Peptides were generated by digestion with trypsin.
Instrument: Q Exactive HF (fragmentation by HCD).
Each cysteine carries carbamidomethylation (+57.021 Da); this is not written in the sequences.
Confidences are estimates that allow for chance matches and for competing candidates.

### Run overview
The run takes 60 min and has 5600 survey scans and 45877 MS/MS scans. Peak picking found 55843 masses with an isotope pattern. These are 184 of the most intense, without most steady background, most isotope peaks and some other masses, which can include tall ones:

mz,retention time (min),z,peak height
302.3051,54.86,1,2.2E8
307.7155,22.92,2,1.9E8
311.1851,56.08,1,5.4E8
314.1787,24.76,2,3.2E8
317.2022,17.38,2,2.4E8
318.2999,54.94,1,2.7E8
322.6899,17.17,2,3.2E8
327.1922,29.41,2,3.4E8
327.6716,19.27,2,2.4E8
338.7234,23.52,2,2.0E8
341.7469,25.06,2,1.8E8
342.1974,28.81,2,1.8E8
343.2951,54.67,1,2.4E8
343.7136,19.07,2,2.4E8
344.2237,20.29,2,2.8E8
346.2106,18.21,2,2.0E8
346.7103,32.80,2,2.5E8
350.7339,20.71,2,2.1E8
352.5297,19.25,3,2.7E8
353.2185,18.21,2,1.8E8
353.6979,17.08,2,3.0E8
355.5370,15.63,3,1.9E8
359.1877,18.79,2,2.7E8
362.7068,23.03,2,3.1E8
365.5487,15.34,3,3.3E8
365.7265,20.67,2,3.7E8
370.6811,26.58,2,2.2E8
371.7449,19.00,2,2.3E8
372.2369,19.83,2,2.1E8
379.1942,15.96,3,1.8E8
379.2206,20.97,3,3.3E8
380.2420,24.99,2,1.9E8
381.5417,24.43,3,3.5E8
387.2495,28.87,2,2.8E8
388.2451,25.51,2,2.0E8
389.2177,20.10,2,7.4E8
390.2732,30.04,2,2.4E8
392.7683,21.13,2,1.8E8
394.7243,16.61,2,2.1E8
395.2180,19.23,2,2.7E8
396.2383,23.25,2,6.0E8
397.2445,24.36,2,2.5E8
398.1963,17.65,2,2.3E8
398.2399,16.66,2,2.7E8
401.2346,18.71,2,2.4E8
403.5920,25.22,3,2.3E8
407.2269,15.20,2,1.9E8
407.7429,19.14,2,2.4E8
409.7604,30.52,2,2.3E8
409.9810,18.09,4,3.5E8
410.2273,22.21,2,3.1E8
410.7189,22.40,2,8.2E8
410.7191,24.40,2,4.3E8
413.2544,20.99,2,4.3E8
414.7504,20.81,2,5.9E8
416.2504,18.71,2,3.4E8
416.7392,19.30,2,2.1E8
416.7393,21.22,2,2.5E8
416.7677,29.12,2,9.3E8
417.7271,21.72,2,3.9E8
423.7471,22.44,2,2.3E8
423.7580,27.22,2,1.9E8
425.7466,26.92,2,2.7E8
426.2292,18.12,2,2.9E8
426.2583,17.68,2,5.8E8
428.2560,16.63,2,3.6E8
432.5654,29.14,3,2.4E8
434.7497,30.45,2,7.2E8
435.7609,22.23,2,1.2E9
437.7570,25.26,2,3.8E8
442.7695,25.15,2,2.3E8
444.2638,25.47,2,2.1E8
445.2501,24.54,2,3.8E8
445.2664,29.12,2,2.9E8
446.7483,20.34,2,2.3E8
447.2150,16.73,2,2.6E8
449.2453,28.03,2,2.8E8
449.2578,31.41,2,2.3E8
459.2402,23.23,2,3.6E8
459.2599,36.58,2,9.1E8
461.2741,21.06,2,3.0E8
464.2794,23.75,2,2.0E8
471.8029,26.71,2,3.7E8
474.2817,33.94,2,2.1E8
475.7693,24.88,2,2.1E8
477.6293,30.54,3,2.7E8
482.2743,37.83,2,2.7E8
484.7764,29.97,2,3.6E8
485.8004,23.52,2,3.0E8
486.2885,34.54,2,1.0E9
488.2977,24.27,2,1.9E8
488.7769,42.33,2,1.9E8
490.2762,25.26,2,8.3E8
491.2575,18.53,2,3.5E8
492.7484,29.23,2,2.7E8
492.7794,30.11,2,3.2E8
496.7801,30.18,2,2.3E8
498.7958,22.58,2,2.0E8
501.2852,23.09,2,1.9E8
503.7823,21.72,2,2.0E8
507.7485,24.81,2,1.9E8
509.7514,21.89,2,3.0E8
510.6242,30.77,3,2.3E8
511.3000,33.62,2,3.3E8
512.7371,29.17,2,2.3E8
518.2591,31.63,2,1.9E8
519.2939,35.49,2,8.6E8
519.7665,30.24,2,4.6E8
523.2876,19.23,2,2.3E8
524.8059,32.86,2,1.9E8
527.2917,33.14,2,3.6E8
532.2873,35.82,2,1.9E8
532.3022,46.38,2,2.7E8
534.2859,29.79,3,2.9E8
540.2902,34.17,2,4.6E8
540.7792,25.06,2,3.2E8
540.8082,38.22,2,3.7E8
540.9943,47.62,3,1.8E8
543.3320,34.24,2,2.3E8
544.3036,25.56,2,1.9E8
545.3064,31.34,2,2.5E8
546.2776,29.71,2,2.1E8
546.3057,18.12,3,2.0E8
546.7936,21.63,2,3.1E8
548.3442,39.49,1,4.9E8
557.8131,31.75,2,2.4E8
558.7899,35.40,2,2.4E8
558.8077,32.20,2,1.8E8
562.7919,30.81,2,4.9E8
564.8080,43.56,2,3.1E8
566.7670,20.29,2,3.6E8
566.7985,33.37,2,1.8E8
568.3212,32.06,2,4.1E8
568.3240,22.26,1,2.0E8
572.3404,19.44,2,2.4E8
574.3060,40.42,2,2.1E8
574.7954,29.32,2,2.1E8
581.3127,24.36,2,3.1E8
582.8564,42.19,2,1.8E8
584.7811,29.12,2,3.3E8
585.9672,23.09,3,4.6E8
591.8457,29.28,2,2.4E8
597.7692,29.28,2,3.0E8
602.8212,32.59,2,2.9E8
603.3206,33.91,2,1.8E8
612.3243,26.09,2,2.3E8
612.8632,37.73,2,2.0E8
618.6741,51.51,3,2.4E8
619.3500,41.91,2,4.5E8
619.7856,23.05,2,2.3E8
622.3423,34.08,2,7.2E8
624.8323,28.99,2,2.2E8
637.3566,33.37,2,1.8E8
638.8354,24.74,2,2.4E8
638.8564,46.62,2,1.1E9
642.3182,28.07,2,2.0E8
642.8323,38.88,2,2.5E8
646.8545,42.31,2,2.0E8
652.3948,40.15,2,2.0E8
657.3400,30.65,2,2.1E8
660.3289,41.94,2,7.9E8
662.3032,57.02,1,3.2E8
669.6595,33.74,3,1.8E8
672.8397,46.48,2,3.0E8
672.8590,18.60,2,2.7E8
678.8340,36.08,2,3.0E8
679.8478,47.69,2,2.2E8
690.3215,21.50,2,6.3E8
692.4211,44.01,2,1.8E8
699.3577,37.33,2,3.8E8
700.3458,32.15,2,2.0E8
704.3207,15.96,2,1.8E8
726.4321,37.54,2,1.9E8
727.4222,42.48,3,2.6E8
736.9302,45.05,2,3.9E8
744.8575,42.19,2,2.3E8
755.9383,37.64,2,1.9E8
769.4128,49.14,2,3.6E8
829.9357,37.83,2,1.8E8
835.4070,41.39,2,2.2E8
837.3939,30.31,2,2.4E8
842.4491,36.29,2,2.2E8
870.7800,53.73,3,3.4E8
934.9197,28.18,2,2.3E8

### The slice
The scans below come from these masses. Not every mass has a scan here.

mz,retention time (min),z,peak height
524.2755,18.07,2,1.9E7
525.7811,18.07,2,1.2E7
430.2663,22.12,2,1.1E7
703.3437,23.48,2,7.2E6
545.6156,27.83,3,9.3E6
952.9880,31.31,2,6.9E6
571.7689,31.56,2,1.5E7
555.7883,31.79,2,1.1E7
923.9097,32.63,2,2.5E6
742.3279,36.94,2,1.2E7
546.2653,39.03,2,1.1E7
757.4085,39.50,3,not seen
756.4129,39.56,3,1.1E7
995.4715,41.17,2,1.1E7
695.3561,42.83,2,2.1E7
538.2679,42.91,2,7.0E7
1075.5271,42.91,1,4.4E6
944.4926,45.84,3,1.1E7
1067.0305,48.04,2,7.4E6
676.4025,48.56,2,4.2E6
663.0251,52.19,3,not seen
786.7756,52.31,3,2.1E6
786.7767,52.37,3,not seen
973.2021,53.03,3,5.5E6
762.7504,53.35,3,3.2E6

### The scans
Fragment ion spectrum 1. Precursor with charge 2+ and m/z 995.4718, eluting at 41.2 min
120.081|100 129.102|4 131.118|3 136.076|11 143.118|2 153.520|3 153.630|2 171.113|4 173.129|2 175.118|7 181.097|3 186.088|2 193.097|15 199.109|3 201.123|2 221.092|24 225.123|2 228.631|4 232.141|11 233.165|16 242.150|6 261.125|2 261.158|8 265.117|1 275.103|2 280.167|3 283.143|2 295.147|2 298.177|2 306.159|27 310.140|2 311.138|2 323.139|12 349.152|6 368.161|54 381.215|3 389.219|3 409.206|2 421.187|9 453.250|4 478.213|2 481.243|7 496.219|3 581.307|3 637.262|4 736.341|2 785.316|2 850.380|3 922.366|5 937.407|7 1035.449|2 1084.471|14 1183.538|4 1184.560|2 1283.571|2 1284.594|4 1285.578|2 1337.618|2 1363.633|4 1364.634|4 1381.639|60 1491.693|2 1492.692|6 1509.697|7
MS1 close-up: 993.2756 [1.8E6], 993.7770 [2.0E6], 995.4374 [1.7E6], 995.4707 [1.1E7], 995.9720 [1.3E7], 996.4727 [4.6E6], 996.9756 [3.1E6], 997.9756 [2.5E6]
Peptide call: GYFIQPTVFSNVTDDMR (high, 99%)
Interpreted peaks: 120.081: Imm-F, 136.076: Imm-Y, 171.113: internal PT-CO, 173.129: internal TV-CO, 175.118: y1, 181.097: internal PT-H2O, 193.097: a2, 199.109: internal PT, 201.123: internal TV, 221.092: b2, 233.165: internal FI-CO, 242.150: internal IQ, 261.158: internal FI, 280.167: internal PTV-H2O, 283.143: internal YF-CO, 298.177: internal PTV, 306.159: y2, 311.138: internal YF, 349.152: internal FSN, 368.161: b3, 389.219: internal FIQ, 421.187: y3, 453.250: a4, 481.243: b4, 637.262: y5, 850.380: y7, 937.407: y8, 1084.471: y9, 1183.538: y10, 1284.594: y11, 1363.633: y12-H2O, 1364.634: y12-H2O isotope, 1381.639: y12, 1491.693: y13-H2O, 1492.692: y13-NH3, 1509.697: y13

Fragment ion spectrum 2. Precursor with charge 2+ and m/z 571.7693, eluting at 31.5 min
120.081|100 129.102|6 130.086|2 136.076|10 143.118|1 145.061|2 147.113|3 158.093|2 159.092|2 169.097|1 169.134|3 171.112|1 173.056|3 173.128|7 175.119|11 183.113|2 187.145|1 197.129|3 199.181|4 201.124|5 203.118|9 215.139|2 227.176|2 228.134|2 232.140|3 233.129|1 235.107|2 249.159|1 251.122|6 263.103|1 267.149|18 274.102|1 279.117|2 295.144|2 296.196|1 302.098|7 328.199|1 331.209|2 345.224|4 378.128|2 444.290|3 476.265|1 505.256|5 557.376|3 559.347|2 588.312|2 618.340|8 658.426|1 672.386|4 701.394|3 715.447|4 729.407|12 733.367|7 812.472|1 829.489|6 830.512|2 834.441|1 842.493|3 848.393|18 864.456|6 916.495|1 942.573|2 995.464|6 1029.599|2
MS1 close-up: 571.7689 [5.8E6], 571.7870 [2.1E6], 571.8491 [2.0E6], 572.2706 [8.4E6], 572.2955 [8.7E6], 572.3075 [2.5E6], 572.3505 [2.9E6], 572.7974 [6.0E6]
Peptide call: FFDDLCAVR (high, 99%)
Interpreted peaks: 120.081: Imm-F, 143.118: internal AV-CO, 158.093: y1-NH3, 171.112: internal AV, 175.119: y1, 235.107: internal FD-CO, 263.103: internal FD, 267.149: a2, 295.144: b2, 328.199: y3-NH3, 345.224: y3, 378.128: internal FDD, 505.256: y4, 618.340: y5, 733.367: y6, 848.393: y7, 995.464: y8

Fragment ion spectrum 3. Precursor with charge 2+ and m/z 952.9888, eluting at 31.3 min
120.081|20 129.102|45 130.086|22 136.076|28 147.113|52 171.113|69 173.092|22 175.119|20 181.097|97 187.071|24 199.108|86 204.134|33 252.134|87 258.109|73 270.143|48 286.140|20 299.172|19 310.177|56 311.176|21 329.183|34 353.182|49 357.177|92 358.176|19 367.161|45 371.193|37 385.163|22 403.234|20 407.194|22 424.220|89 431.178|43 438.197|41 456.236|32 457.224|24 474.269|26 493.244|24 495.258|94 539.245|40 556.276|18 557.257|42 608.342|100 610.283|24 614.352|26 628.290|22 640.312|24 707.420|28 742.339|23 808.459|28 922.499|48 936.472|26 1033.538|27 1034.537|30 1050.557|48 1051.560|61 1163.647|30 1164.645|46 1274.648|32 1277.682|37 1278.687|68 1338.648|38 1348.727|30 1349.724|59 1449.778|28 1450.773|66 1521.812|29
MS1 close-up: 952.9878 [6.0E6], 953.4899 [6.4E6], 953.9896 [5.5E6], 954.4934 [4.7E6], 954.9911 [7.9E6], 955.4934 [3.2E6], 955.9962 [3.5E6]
Peptide call: ADPTATANLQNTVLANYK (high, 99%)
Interpreted peaks: 129.102: y1-H2O, 130.086: y1-NH3, 136.076: Imm-Y, 147.113: y1, 187.071: b2, 252.134: internal PTA-H2O, 270.143: internal PTA, 299.172: internal ANL, 310.177: y2, 358.176: internal ATAN, 367.161: b4-H2O, 371.193: internal PTAT, 407.194: y3-NH3, 424.220: y3, 438.197: b5-H2O, 495.258: y4, 539.245: b6-H2O, 556.276: internal PTATAN, 557.257: b6, 608.342: y5, 610.283: b7-H2O, 628.290: b7, 707.420: y6, 742.339: b8, 808.459: y7, 922.499: y8, 1033.538: y9-NH3, 1034.537: y9-NH3 isotope, 1050.557: y9, 1051.560: y9 isotope, 1163.647: y10, 1277.682: y11, 1348.727: y12, 1449.778: y13

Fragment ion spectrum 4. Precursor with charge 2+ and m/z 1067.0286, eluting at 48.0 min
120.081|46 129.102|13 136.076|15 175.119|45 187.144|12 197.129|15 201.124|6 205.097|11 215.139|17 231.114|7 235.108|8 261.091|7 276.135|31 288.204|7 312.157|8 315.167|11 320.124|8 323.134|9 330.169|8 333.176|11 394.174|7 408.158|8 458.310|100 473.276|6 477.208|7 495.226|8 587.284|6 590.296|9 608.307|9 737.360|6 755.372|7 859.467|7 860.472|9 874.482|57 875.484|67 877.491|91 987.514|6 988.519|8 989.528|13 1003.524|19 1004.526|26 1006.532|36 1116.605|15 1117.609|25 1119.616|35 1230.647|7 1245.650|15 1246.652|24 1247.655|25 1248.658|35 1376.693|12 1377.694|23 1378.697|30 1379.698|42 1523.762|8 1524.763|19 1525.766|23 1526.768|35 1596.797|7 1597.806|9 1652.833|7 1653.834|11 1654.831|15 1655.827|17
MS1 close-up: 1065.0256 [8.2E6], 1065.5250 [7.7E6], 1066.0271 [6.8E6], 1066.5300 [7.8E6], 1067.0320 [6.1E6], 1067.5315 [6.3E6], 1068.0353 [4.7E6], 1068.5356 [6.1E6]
Peptide call: unassigned

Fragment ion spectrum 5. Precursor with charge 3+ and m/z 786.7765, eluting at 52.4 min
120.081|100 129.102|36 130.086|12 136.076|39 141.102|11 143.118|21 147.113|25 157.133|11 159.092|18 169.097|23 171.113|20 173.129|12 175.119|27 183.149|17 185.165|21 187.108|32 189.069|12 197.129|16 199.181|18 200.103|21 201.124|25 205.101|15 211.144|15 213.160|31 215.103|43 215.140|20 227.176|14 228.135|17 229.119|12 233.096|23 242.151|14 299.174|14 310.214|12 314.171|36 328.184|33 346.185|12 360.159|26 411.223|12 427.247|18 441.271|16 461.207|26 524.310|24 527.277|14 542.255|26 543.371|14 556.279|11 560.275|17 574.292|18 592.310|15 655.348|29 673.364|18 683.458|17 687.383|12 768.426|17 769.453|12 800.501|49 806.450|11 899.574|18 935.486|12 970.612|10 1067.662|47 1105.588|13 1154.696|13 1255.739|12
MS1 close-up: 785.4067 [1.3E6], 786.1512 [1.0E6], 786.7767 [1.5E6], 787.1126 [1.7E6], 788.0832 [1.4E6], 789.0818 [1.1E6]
Peptide call: GMLSGVVAGAIFTSPAVGSILAAIR (fairly high, 90%)
Interpreted peaks: 120.081: Imm-F, 175.119: y1, 189.069: b2, 200.103: internal AGA, 228.135: internal VAG, 242.151: internal GAI, 299.174: internal VAGA, 543.371: y5, 800.501: y8, 899.574: y9, 970.612: y10, 1067.662: y11, 1154.696: y12, 1255.739: y13

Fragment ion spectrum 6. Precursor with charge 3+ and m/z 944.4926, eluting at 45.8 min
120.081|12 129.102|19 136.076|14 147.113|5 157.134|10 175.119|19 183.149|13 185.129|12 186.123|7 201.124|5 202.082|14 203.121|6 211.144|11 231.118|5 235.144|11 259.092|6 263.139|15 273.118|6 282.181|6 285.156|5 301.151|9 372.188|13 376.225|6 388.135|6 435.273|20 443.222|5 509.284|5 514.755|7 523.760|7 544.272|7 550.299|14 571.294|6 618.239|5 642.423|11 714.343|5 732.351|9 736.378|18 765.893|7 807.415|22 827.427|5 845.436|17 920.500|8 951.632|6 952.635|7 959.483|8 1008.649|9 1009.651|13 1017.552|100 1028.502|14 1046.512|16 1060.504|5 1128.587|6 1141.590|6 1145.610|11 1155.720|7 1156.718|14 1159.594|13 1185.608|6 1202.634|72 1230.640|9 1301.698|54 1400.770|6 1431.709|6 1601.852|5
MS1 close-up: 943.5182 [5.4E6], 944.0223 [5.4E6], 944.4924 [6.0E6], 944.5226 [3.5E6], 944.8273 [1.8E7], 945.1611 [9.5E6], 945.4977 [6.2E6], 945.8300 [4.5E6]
Peptide call: KQDATSTINSIASNVVGQPLAWDFIR (high, 99%)
Interpreted peaks: 120.081: b2-H2O 2+, 157.134: internal IA-CO, 175.119: y1, 183.149: internal PL-CO, 185.129: internal IA, 201.124: internal SI, 202.082: internal NS, 211.144: internal PL, 273.118: internal ASN, 282.181: internal PLA, 285.156: internal VGQ, 301.151: internal SNV, 372.188: b3, 435.273: y3, 443.222: b4, 509.284: y8 2+, 514.755: b10-H2O 2+, 523.760: b10 2+, 544.272: b5, 550.299: y4, 571.294: b11-H2O 2+, 714.343: b7-H2O, 732.351: b7, 736.378: y5, 765.893: b15 2+, 807.415: y6, 827.427: b8-H2O, 845.436: b8, 920.500: y7, 959.483: b9, 1017.552: y8, 1028.502: b10-H2O, 1046.512: b10, 1128.587: y9-NH3, 1141.590: b22 2+, 1145.610: y9, 1159.594: b11, 1185.608: y10-NH3, 1202.634: y10, 1230.640: b12, 1301.698: y11, 1400.770: y12, 1431.709: b14, 1601.852: y14

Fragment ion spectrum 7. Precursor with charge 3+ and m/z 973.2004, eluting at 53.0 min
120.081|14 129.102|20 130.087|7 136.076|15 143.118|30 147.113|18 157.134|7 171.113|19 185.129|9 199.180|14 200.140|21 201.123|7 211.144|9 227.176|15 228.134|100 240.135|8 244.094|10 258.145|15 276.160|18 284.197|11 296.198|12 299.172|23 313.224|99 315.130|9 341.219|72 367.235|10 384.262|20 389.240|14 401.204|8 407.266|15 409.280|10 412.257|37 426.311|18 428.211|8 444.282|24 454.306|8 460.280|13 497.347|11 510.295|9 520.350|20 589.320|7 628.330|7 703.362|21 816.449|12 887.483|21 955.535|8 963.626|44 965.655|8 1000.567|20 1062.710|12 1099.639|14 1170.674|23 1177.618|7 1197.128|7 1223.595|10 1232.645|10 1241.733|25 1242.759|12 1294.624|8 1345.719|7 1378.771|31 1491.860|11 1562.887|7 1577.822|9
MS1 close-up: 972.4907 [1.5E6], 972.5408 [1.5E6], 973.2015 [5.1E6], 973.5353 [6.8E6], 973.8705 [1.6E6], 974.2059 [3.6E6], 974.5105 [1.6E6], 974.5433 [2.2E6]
Peptide call: IGGILASELSVDEAALHAAVIAINEAIEK (high, 99%)
Interpreted peaks: 129.102: y1-H2O, 130.087: y1-NH3, 143.118: a2, 147.113: y1, 157.134: internal LA-CO, 171.113: b2, 185.129: internal LA, 199.180: internal IL-CO, 200.140: a3, 201.123: internal LS, 227.176: internal IL, 228.134: b3, 244.094: internal NE, 258.145: y2-H2O, 276.160: y2, 284.197: internal GIL, 299.172: internal AIN, 313.224: a4, 315.130: internal NEA, 341.219: b4, 389.240: y3, 401.204: internal LASE, 412.257: internal IAIN, 426.311: a5, 428.211: internal AINE, 454.306: b5, 460.280: y4, 589.320: y5, 703.362: y6, 816.449: y7, 887.483: y8, 1000.567: y9, 1099.639: y10, 1170.674: y11, 1197.128: y23 2+, 1232.645: y24 2+, 1378.771: y13, 1491.860: y14, 1562.887: y15

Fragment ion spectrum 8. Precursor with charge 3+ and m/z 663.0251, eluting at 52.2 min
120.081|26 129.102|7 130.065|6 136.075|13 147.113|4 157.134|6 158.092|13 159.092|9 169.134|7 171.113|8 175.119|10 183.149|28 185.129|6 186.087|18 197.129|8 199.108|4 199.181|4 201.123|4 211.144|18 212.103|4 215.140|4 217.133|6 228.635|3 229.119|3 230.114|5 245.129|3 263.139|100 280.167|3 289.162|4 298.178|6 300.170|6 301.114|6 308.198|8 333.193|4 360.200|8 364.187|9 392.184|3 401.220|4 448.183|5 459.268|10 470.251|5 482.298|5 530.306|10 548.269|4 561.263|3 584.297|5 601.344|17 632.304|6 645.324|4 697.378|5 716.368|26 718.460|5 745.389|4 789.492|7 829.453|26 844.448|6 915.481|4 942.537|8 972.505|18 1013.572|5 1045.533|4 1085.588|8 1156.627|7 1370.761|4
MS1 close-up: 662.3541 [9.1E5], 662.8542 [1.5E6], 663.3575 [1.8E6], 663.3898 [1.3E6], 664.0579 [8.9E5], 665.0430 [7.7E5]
Peptide call: unknown

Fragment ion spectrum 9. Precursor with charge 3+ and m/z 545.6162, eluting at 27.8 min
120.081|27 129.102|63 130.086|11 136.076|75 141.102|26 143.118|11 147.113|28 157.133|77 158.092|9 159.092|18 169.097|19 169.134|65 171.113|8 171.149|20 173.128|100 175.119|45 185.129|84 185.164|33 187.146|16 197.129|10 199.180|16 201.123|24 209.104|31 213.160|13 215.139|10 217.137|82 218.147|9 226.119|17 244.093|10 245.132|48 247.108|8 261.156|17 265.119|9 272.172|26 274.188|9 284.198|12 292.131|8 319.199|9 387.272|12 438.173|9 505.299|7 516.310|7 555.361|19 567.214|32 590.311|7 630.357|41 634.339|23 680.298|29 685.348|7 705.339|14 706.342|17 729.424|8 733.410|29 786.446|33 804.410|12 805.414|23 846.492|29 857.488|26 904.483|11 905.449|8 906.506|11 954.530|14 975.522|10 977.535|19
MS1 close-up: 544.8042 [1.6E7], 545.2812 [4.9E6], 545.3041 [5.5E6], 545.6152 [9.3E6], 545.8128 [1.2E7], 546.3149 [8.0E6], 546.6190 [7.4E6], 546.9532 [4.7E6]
Peptide call: AHNDELPAGVNELVR via the M+1 peak (high, 99%)
Interpreted peaks: 158.092: y1-NH3, 175.119: y1, 209.104: b2, 226.119: internal PAG, 274.188: y2, 387.272: y3, 438.173: b4, 516.310: y4, 567.214: b5, 630.357: y5, 680.298: b6, 729.424: y6, 786.446: y7, 857.488: y8, 954.530: y9

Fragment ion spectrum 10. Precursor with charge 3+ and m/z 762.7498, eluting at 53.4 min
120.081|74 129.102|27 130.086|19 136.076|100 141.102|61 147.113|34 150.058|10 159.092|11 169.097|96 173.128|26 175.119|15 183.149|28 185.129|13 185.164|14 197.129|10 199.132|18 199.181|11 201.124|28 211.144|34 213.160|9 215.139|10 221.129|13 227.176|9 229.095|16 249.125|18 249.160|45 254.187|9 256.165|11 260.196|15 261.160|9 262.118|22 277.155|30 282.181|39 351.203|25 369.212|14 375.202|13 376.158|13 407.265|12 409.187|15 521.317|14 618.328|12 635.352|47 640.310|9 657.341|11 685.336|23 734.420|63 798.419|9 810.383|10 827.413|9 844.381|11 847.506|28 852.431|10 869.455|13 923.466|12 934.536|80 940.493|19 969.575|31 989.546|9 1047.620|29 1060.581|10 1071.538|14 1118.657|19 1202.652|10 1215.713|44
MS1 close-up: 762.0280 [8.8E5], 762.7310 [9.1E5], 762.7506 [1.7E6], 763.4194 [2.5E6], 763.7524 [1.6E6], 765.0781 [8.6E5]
Peptide call: YLFNFIAAMPAISLVNNFLK (high, 99%)
Interpreted peaks: 120.081: Imm-F, 129.102: y1-H2O, 130.086: y1-NH3, 136.076: Imm-Y, 141.102: internal PA-CO, 147.113: y1, 169.097: internal PA, 173.128: internal IS-CO, 185.129: internal IA, 185.164: internal LV-CO, 201.124: internal IS, 213.160: internal LV, 229.095: internal NN, 249.160: a2, 256.165: internal IAA, 260.196: y2, 261.160: y4 2+, 262.118: internal FN, 277.155: b2, 282.181: internal PAI, 369.212: internal PAIS, 375.202: internal LFN, 407.265: y3, 409.187: internal FNF, 618.328: y5-NH3, 635.352: y5, 657.341: a5, 685.336: b5, 734.420: y6, 798.419: b6, 847.506: y7, 852.431: b7-NH3, 869.455: b7, 923.466: b8-NH3, 934.536: y8, 940.493: b8, 1047.620: y9, 1071.538: b9, 1118.657: y10, 1215.713: y11

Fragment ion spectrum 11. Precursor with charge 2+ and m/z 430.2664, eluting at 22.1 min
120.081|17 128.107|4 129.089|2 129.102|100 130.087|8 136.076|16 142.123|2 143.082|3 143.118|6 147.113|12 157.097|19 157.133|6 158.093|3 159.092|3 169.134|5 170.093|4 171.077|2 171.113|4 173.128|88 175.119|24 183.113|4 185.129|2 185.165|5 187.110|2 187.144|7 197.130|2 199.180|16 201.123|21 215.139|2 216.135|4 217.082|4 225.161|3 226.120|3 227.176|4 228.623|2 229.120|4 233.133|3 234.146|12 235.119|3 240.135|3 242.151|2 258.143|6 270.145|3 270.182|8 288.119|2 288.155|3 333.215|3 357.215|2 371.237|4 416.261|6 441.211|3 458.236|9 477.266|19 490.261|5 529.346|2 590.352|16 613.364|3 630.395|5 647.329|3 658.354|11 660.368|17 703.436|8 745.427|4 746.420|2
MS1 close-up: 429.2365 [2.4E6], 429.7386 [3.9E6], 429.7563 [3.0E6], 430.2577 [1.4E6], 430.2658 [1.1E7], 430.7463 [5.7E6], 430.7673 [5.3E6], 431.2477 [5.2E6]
Peptide call: GVLLGSVSK (high, 99%)
Interpreted peaks: 129.102: a2, 130.087: y1-NH3, 147.113: y1, 157.097: b2, 216.135: y2-H2O, 234.146: y2, 240.135: internal LGS-H2O, 258.143: internal LGS, 270.182: b3, 333.215: y3, 357.215: internal LGSV, 477.266: y5, 590.352: y6, 703.436: y7

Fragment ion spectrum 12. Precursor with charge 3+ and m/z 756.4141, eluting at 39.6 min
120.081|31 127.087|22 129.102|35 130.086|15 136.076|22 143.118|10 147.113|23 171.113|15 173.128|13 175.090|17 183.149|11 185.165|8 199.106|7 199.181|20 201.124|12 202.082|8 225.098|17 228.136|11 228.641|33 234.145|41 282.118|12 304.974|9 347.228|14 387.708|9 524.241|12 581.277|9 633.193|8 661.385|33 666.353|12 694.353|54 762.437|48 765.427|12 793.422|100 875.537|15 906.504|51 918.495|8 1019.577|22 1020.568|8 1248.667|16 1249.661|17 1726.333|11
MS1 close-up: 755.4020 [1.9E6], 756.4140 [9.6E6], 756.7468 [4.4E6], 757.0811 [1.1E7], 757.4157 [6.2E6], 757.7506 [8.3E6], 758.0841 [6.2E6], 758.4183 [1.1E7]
Peptide call: SHGIEGLVIIGGDGSLTGGSLLSK (high, 99%)
Interpreted peaks: 129.102: y1-H2O, 130.086: y1-NH3, 143.118: internal GI-CO, 147.113: y1, 171.113: internal GI, 173.128: internal SL-CO, 201.124: internal SL, 202.082: internal GGS, 225.098: b2, 228.136: internal IGG, 234.145: y2, 282.118: b3, 347.228: y3, 524.241: b5, 581.277: b6, 661.385: y7, 666.353: a7, 694.353: b7, 762.437: y8, 765.427: a8, 793.422: b8, 906.504: b9, 1019.577: b10, 1248.667: b13, 1249.661: b13 isotope

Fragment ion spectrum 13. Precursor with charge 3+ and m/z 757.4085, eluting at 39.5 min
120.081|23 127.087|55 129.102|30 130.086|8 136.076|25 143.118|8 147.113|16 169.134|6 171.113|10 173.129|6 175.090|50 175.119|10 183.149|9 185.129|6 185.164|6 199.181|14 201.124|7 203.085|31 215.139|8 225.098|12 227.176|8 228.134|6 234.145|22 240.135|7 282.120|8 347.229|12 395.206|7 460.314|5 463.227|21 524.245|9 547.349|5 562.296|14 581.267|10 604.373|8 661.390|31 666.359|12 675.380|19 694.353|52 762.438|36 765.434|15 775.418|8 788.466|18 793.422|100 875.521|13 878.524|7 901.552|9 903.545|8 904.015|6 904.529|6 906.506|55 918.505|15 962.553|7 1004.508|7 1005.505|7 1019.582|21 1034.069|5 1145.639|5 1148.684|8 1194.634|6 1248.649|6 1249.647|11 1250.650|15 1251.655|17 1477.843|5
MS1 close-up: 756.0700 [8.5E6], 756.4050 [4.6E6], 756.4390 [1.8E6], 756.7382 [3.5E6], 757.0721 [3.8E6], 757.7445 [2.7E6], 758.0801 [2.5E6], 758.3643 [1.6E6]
Peptide call: SHGIEGLVIIGGDGSLTGGSLLSK via the M+3 peak (fairly high, 90%)
Interpreted peaks: 129.102: y1-H2O, 130.086: y1-NH3, 143.118: internal GI-CO, 147.113: y1, 171.113: internal GI, 173.129: internal SL-CO, 199.181: internal II-CO, 201.124: internal SL, 215.139: internal LT, 225.098: b2, 227.176: internal II, 228.134: internal IGG, 234.145: y2, 282.120: b3, 347.229: y3, 395.206: b4, 460.314: y4, 524.245: b5, 547.349: y5, 581.267: b6, 604.373: y6, 661.390: y7, 666.359: a7, 694.353: b7, 762.438: y8, 775.418: b8-H2O, 793.422: b8, 875.521: y9, 906.506: b9, 962.553: y10, 1019.582: b10, 1248.649: b13, 1249.647: b13 isotope, 1250.650: b13 2nd isotope, 1251.655: b13 3rd isotope

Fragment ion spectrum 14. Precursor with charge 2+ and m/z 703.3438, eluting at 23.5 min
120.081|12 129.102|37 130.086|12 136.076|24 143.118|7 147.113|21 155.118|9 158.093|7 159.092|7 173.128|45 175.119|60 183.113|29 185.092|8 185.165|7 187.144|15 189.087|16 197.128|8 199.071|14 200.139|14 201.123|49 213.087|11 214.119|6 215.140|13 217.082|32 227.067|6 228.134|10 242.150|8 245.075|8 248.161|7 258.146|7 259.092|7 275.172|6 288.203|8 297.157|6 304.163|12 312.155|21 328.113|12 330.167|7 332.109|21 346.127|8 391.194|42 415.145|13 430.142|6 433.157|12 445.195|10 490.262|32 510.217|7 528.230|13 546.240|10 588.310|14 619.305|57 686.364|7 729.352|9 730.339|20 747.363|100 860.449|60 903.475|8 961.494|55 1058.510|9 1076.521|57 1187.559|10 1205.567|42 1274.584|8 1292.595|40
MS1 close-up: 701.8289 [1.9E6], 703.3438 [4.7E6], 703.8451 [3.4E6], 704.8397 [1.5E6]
Peptide call: LSEDTLQEVSER (high, 99%)
Interpreted peaks: 158.093: y1-NH3, 173.128: a2, 175.119: y1, 183.113: b2-H2O, 187.144: internal TL-CO, 189.087: internal SE-CO, 197.128: internal TL-H2O, 199.071: internal SE-H2O, 201.123: b2, 215.140: internal TL, 217.082: internal SE, 227.067: internal ED-H2O, 242.150: internal LQ, 245.075: internal ED, 304.163: y2, 312.155: b3-H2O, 328.113: internal EDT-H2O, 330.167: b3, 332.109: internal SED, 346.127: internal EDT, 391.194: y3, 433.157: internal SEDT, 445.195: b4, 490.262: y4, 528.230: b5-H2O, 546.240: b5, 619.305: y5, 729.352: y6-H2O, 730.339: y6-NH3, 747.363: y6, 860.449: y7, 961.494: y8, 1058.510: y9-H2O, 1076.521: y9, 1187.559: y10-H2O, 1205.567: y10, 1274.584: y11-H2O, 1292.595: y11

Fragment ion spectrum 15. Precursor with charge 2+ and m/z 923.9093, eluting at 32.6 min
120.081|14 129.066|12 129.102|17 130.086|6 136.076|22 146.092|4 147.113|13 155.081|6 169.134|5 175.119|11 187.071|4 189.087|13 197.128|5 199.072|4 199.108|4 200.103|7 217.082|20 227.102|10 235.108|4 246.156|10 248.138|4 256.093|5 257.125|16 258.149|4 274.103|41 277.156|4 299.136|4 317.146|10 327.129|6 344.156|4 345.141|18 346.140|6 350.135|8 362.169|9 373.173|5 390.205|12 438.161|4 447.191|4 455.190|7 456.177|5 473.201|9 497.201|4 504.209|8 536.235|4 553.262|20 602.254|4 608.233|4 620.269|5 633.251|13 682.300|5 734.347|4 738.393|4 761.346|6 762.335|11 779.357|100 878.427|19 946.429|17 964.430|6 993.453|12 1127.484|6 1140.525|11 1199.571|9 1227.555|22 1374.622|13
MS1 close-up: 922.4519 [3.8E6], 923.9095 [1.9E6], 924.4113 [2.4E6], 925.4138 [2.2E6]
Peptide call: SEGAQFSFDVPEYNEK (high, 99%)
Interpreted peaks: 120.081: Imm-F, 129.066: internal GA, 129.102: y1-H2O, 130.086: y1-NH3, 136.076: Imm-Y, 147.113: y1, 169.134: internal VP-CO, 187.071: internal EG, 189.087: a2, 197.128: internal VP, 199.072: b2-H2O, 199.108: internal PE-CO, 200.103: internal AQ, 217.082: b2, 227.102: internal PE, 235.108: internal FS, 256.093: b3-H2O, 257.125: internal GAQ, 274.103: b3, 317.146: a4, 327.129: b4-H2O, 345.141: b4, 350.135: internal SFD, 362.169: internal FDV, 373.173: y3-NH3, 455.190: b5-H2O, 456.177: b5-NH3, 473.201: b5, 497.201: internal FSFD, 504.209: internal PEYN, 536.235: y4-NH3, 553.262: y4, 602.254: b6-H2O, 620.269: b6, 633.251: internal PEYNE, 682.300: y5, 761.346: y6-H2O, 762.335: y6-NH3, 779.357: y6, 878.427: y7, 993.453: y8, 1140.525: y9, 1227.555: y10, 1374.622: y11

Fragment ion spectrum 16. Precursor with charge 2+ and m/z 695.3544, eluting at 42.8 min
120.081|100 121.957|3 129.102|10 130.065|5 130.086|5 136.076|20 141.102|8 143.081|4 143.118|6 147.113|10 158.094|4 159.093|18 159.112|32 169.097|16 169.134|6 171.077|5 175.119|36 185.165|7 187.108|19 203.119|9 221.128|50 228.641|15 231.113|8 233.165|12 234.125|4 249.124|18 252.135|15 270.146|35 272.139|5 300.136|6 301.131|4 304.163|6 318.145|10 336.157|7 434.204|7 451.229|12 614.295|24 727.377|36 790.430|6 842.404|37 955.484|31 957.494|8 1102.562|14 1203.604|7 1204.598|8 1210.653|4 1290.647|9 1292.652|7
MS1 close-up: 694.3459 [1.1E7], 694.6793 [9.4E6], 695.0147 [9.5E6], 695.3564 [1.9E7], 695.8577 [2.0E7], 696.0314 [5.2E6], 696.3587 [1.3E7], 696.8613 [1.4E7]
Peptide call: VSTFLDIYFER (high, 99%)
Interpreted peaks: 120.081: Imm-F, 136.076: Imm-Y, 158.094: y1-NH3, 159.112: a2, 169.097: b2-H2O, 175.119: y1, 187.108: b2, 221.128: internal TF-CO, 231.113: internal TF-H2O, 249.124: internal TF, 270.146: b3-H2O, 304.163: y2, 318.145: internal STF-H2O, 336.157: internal STF, 434.204: y3-NH3, 451.229: y3, 614.295: y4, 727.377: y5, 842.404: y6, 955.484: y7, 1102.562: y8, 1203.604: y9, 1204.598: y9 isotope, 1290.647: y10

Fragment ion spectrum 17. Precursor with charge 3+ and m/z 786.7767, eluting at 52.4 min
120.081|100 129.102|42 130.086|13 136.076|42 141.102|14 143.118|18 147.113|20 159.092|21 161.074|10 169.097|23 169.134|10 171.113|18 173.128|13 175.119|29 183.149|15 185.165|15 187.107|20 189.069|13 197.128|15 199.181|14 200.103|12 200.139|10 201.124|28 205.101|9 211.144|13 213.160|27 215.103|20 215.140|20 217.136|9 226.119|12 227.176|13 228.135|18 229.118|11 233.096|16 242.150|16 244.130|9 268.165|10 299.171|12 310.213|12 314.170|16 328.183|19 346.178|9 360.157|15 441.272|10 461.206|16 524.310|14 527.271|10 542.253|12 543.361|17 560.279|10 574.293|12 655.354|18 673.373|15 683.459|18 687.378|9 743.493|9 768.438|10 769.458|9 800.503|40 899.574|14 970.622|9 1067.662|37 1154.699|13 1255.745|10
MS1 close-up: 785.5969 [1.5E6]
Same precursor as scan 5 and at about the same time. Shared peaks include scan 5's y1, y5, y8, y9, y10, y11, y12 and y13.
Peptide call: GMLSGVVAGAIFTSPAVGSILAAIR (fairly high, 90%)
Interpreted peaks: 120.081: Imm-F, 161.074: a2, 175.119: y1, 189.069: b2, 200.103: internal AGA, 226.119: internal SGV-H2O, 228.135: internal VAG, 242.150: internal GAI, 244.130: internal SGV, 268.165: internal PAV, 299.171: internal VAGA, 527.271: b6-H2O, 543.361: y5, 743.493: y7, 800.503: y8, 899.574: y9, 970.622: y10, 1067.662: y11, 1154.699: y12, 1255.745: y13

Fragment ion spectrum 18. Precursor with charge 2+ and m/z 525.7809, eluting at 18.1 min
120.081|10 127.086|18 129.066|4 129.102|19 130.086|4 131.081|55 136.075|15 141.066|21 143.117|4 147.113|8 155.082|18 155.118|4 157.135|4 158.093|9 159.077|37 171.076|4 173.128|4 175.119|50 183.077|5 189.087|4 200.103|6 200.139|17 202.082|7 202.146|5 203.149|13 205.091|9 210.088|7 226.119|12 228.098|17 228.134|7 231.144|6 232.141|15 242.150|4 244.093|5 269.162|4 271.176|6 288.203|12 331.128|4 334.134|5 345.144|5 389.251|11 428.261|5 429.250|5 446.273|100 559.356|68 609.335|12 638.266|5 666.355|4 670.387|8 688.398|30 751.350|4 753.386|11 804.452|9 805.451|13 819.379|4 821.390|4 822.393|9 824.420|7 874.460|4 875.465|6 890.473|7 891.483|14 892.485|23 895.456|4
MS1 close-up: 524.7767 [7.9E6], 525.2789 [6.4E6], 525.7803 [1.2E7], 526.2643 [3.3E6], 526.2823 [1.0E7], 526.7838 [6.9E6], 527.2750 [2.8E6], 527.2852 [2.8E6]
Peptide call: GTSNELGTIR via the M+3 peak (high, 99%)
Interpreted peaks: 131.081: a2, 141.066: b2-H2O, 158.093: y1-NH3, 159.077: b2, 171.076: internal TS-H2O, 175.119: y1, 189.087: internal TS, 202.082: internal SN, 228.098: b3-H2O, 244.093: internal NE, 271.176: y2-NH3, 288.203: y2, 389.251: y3, 428.261: y4-H2O, 429.250: y4-NH3, 446.273: y4, 559.356: y5, 670.387: y6-H2O, 688.398: y6

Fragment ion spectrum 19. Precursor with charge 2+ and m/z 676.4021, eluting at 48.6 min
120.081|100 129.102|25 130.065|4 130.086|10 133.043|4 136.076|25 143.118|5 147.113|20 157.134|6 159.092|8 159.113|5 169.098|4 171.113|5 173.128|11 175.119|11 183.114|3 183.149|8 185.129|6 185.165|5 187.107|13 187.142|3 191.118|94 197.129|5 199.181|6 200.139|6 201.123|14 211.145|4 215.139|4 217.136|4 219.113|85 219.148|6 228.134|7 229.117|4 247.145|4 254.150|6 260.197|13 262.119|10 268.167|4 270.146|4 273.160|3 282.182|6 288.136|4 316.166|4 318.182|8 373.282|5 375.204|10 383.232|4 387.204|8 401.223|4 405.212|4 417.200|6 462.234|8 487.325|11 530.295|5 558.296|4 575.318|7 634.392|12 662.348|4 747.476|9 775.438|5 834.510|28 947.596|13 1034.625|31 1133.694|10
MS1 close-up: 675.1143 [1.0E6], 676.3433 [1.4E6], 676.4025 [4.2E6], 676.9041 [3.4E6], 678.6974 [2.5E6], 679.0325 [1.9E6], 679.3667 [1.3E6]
Peptide call: AFVSLSLFNILK (high, 99%)
Interpreted peaks: 120.081: Imm-F, 129.102: y1-H2O, 130.086: y1-NH3, 147.113: y1, 159.113: internal VS-CO, 169.098: internal VS-H2O, 173.128: internal SL-CO, 183.114: internal SL-H2O, 187.107: internal VS, 191.118: a2, 200.139: internal NI-CO, 201.123: internal SL, 219.113: b2, 219.148: internal FV-CO, 228.134: internal NI, 247.145: internal FV, 260.197: y2, 262.119: internal FN, 318.182: b3, 373.282: y3, 375.204: internal LFN, 387.204: b4-H2O, 405.212: b4, 462.234: internal SLFN, 487.325: y4, 634.392: y5, 747.476: y6, 834.510: y7, 947.596: y8, 1034.625: y9, 1133.694: y10

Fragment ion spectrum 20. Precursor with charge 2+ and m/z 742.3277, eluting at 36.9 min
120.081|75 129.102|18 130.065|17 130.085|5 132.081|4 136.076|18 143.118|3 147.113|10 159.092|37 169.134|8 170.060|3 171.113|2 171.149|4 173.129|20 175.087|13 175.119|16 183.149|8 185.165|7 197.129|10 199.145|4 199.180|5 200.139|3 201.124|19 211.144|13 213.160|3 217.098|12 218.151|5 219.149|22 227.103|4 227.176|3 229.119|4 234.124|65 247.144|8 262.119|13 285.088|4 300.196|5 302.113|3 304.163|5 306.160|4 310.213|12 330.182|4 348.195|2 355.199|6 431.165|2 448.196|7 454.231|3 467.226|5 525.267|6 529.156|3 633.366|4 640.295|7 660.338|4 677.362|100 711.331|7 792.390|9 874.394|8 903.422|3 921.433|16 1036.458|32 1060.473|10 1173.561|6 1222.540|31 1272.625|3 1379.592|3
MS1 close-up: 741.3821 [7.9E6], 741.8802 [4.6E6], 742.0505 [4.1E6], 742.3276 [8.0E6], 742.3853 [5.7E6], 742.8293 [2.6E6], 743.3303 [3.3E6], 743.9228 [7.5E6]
Peptide call: NFWDEDPLYER (high, 99%)
Interpreted peaks: 120.081: Imm-F, 136.076: Imm-Y, 159.092: Imm-W, 175.119: y1, 183.149: internal PL-CO, 211.144: internal PL, 234.124: a2, 262.119: b2, 302.113: internal WD, 304.163: y2, 330.182: y5-H2O 2+, 448.196: b3, 467.226: y3, 660.338: y5-NH3, 677.362: y5, 792.390: y6, 903.422: y7-H2O, 921.433: y7, 1036.458: y8, 1222.540: y9

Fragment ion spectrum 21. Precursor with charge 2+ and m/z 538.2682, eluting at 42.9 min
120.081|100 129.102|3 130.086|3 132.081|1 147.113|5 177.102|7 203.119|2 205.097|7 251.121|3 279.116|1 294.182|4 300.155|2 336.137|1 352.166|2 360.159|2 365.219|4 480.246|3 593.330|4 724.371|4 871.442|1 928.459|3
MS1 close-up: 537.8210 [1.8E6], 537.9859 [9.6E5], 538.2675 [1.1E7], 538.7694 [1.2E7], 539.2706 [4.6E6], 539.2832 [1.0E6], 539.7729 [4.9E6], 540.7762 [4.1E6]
Peptide call: FGFMLDAFK (high, 99%)
Interpreted peaks: 120.081: Imm-F, 129.102: y1-H2O, 130.086: y1-NH3, 147.113: y1, 177.102: a2, 205.097: b2, 251.121: internal FM-CO, 279.116: internal FM, 294.182: y2, 300.155: internal LDA, 336.137: internal GFM, 352.166: b3, 360.159: internal MLD, 365.219: y3, 480.246: y4, 593.330: y5, 724.371: y6, 871.442: y7, 928.459: y8

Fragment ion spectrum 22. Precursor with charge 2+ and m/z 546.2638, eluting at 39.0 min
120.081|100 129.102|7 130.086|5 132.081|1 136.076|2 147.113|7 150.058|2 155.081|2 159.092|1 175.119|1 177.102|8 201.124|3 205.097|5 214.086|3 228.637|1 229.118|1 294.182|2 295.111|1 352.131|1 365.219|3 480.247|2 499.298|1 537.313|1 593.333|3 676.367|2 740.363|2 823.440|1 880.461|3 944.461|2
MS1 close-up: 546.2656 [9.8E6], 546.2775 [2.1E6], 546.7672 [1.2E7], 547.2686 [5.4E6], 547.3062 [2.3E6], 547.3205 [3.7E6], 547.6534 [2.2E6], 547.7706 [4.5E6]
Against scan 21, this peptide measures about 15.99 Da heavier. Shared peaks include that scan's b2, y1, y2, y3, y4 and y5. Shifted by that mass: that scan's y6 to 740.363, y8 to 944.461.
Peptide call: FGFM[+15.9949]LDAFK (high, 99%)
Interpreted peaks: 120.081: Imm-F, 129.102: y1-H2O, 130.086: y1-NH3, 147.113: y1, 177.102: a2, 201.124: internal LD-CO, 205.097: b2, 229.118: internal LD, 294.182: y2, 295.111: internal FM[+15.9949], 352.131: internal GFM[+15.9949], 365.219: y3, 480.247: y4, 593.333: y5, 676.367: y6-CH4SO, 740.363: y6, 823.440: y7-CH4SO, 880.461: y8-CH4SO, 944.461: y8

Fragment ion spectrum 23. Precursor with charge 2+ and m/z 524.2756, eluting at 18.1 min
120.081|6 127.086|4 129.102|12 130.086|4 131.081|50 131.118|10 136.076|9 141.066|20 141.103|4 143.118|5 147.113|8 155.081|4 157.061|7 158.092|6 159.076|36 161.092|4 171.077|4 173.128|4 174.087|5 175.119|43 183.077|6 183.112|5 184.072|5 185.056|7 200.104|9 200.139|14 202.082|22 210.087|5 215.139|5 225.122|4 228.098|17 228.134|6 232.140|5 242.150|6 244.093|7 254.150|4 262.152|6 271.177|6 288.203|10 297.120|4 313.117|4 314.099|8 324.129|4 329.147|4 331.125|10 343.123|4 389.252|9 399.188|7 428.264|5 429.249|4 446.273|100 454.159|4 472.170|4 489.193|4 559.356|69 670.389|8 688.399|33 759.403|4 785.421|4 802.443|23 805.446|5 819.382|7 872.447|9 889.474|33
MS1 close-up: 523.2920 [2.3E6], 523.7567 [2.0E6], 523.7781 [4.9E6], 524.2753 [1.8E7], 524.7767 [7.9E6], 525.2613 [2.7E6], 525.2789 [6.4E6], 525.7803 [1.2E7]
Peptide call: GTSNELGTIR (high, 99%)
Interpreted peaks: 131.081: a2, 141.066: b2-H2O, 158.092: y1-NH3, 159.076: b2, 174.087: internal SN-CO, 175.119: y1, 184.072: internal SN-H2O, 202.082: internal SN, 215.139: internal TI, 228.098: b3-H2O, 244.093: internal NE, 271.177: y2-NH3, 288.203: y2, 313.117: internal SNE-H2O, 331.125: internal SNE, 343.123: b4-NH3, 389.252: y3, 428.264: y4-H2O, 429.249: y4-NH3, 446.273: y4, 472.170: b5-NH3, 489.193: b5, 559.356: y5, 670.389: y6-H2O, 688.399: y6, 785.421: y7-NH3, 802.443: y7, 872.447: y8-NH3, 889.474: y8

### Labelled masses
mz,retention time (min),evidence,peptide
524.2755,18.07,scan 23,GTSNELGTIR
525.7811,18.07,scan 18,GTSNELGTIR via the M+3 peak
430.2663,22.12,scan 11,GVLLGSVSK
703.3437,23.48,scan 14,LSEDTLQEVSER
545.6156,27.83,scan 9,AHNDELPAGVNELVR via the M+1 peak
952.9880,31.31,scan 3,ADPTATANLQNTVLANYK
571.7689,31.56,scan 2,FFDDLCAVR
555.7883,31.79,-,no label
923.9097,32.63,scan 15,SEGAQFSFDVPEYNEK
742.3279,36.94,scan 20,NFWDEDPLYER
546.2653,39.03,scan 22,FGFM[+15.9949]LDAFK
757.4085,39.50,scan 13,SHGIEGLVIIGGDGSLTGGSLLSK via the M+3 peak
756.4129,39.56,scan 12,SHGIEGLVIIGGDGSLTGGSLLSK
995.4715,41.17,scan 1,GYFIQPTVFSNVTDDMR
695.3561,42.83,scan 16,VSTFLDIYFER
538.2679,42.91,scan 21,FGFMLDAFK
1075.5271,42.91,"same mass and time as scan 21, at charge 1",FGFMLDAFK
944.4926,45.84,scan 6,KQDATSTINSIASNVVGQPLAWDFIR
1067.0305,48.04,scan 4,no label
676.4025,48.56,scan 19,AFVSLSLFNILK
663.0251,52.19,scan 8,no label
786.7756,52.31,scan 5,GMLSGVVAGAIFTSPAVGSILAAIR
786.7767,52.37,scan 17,GMLSGVVAGAIFTSPAVGSILAAIR
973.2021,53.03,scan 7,IGGILASELSVDEAALHAAVIAINEAIEK
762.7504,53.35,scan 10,YLFNFIAAMPAISLVNNFLK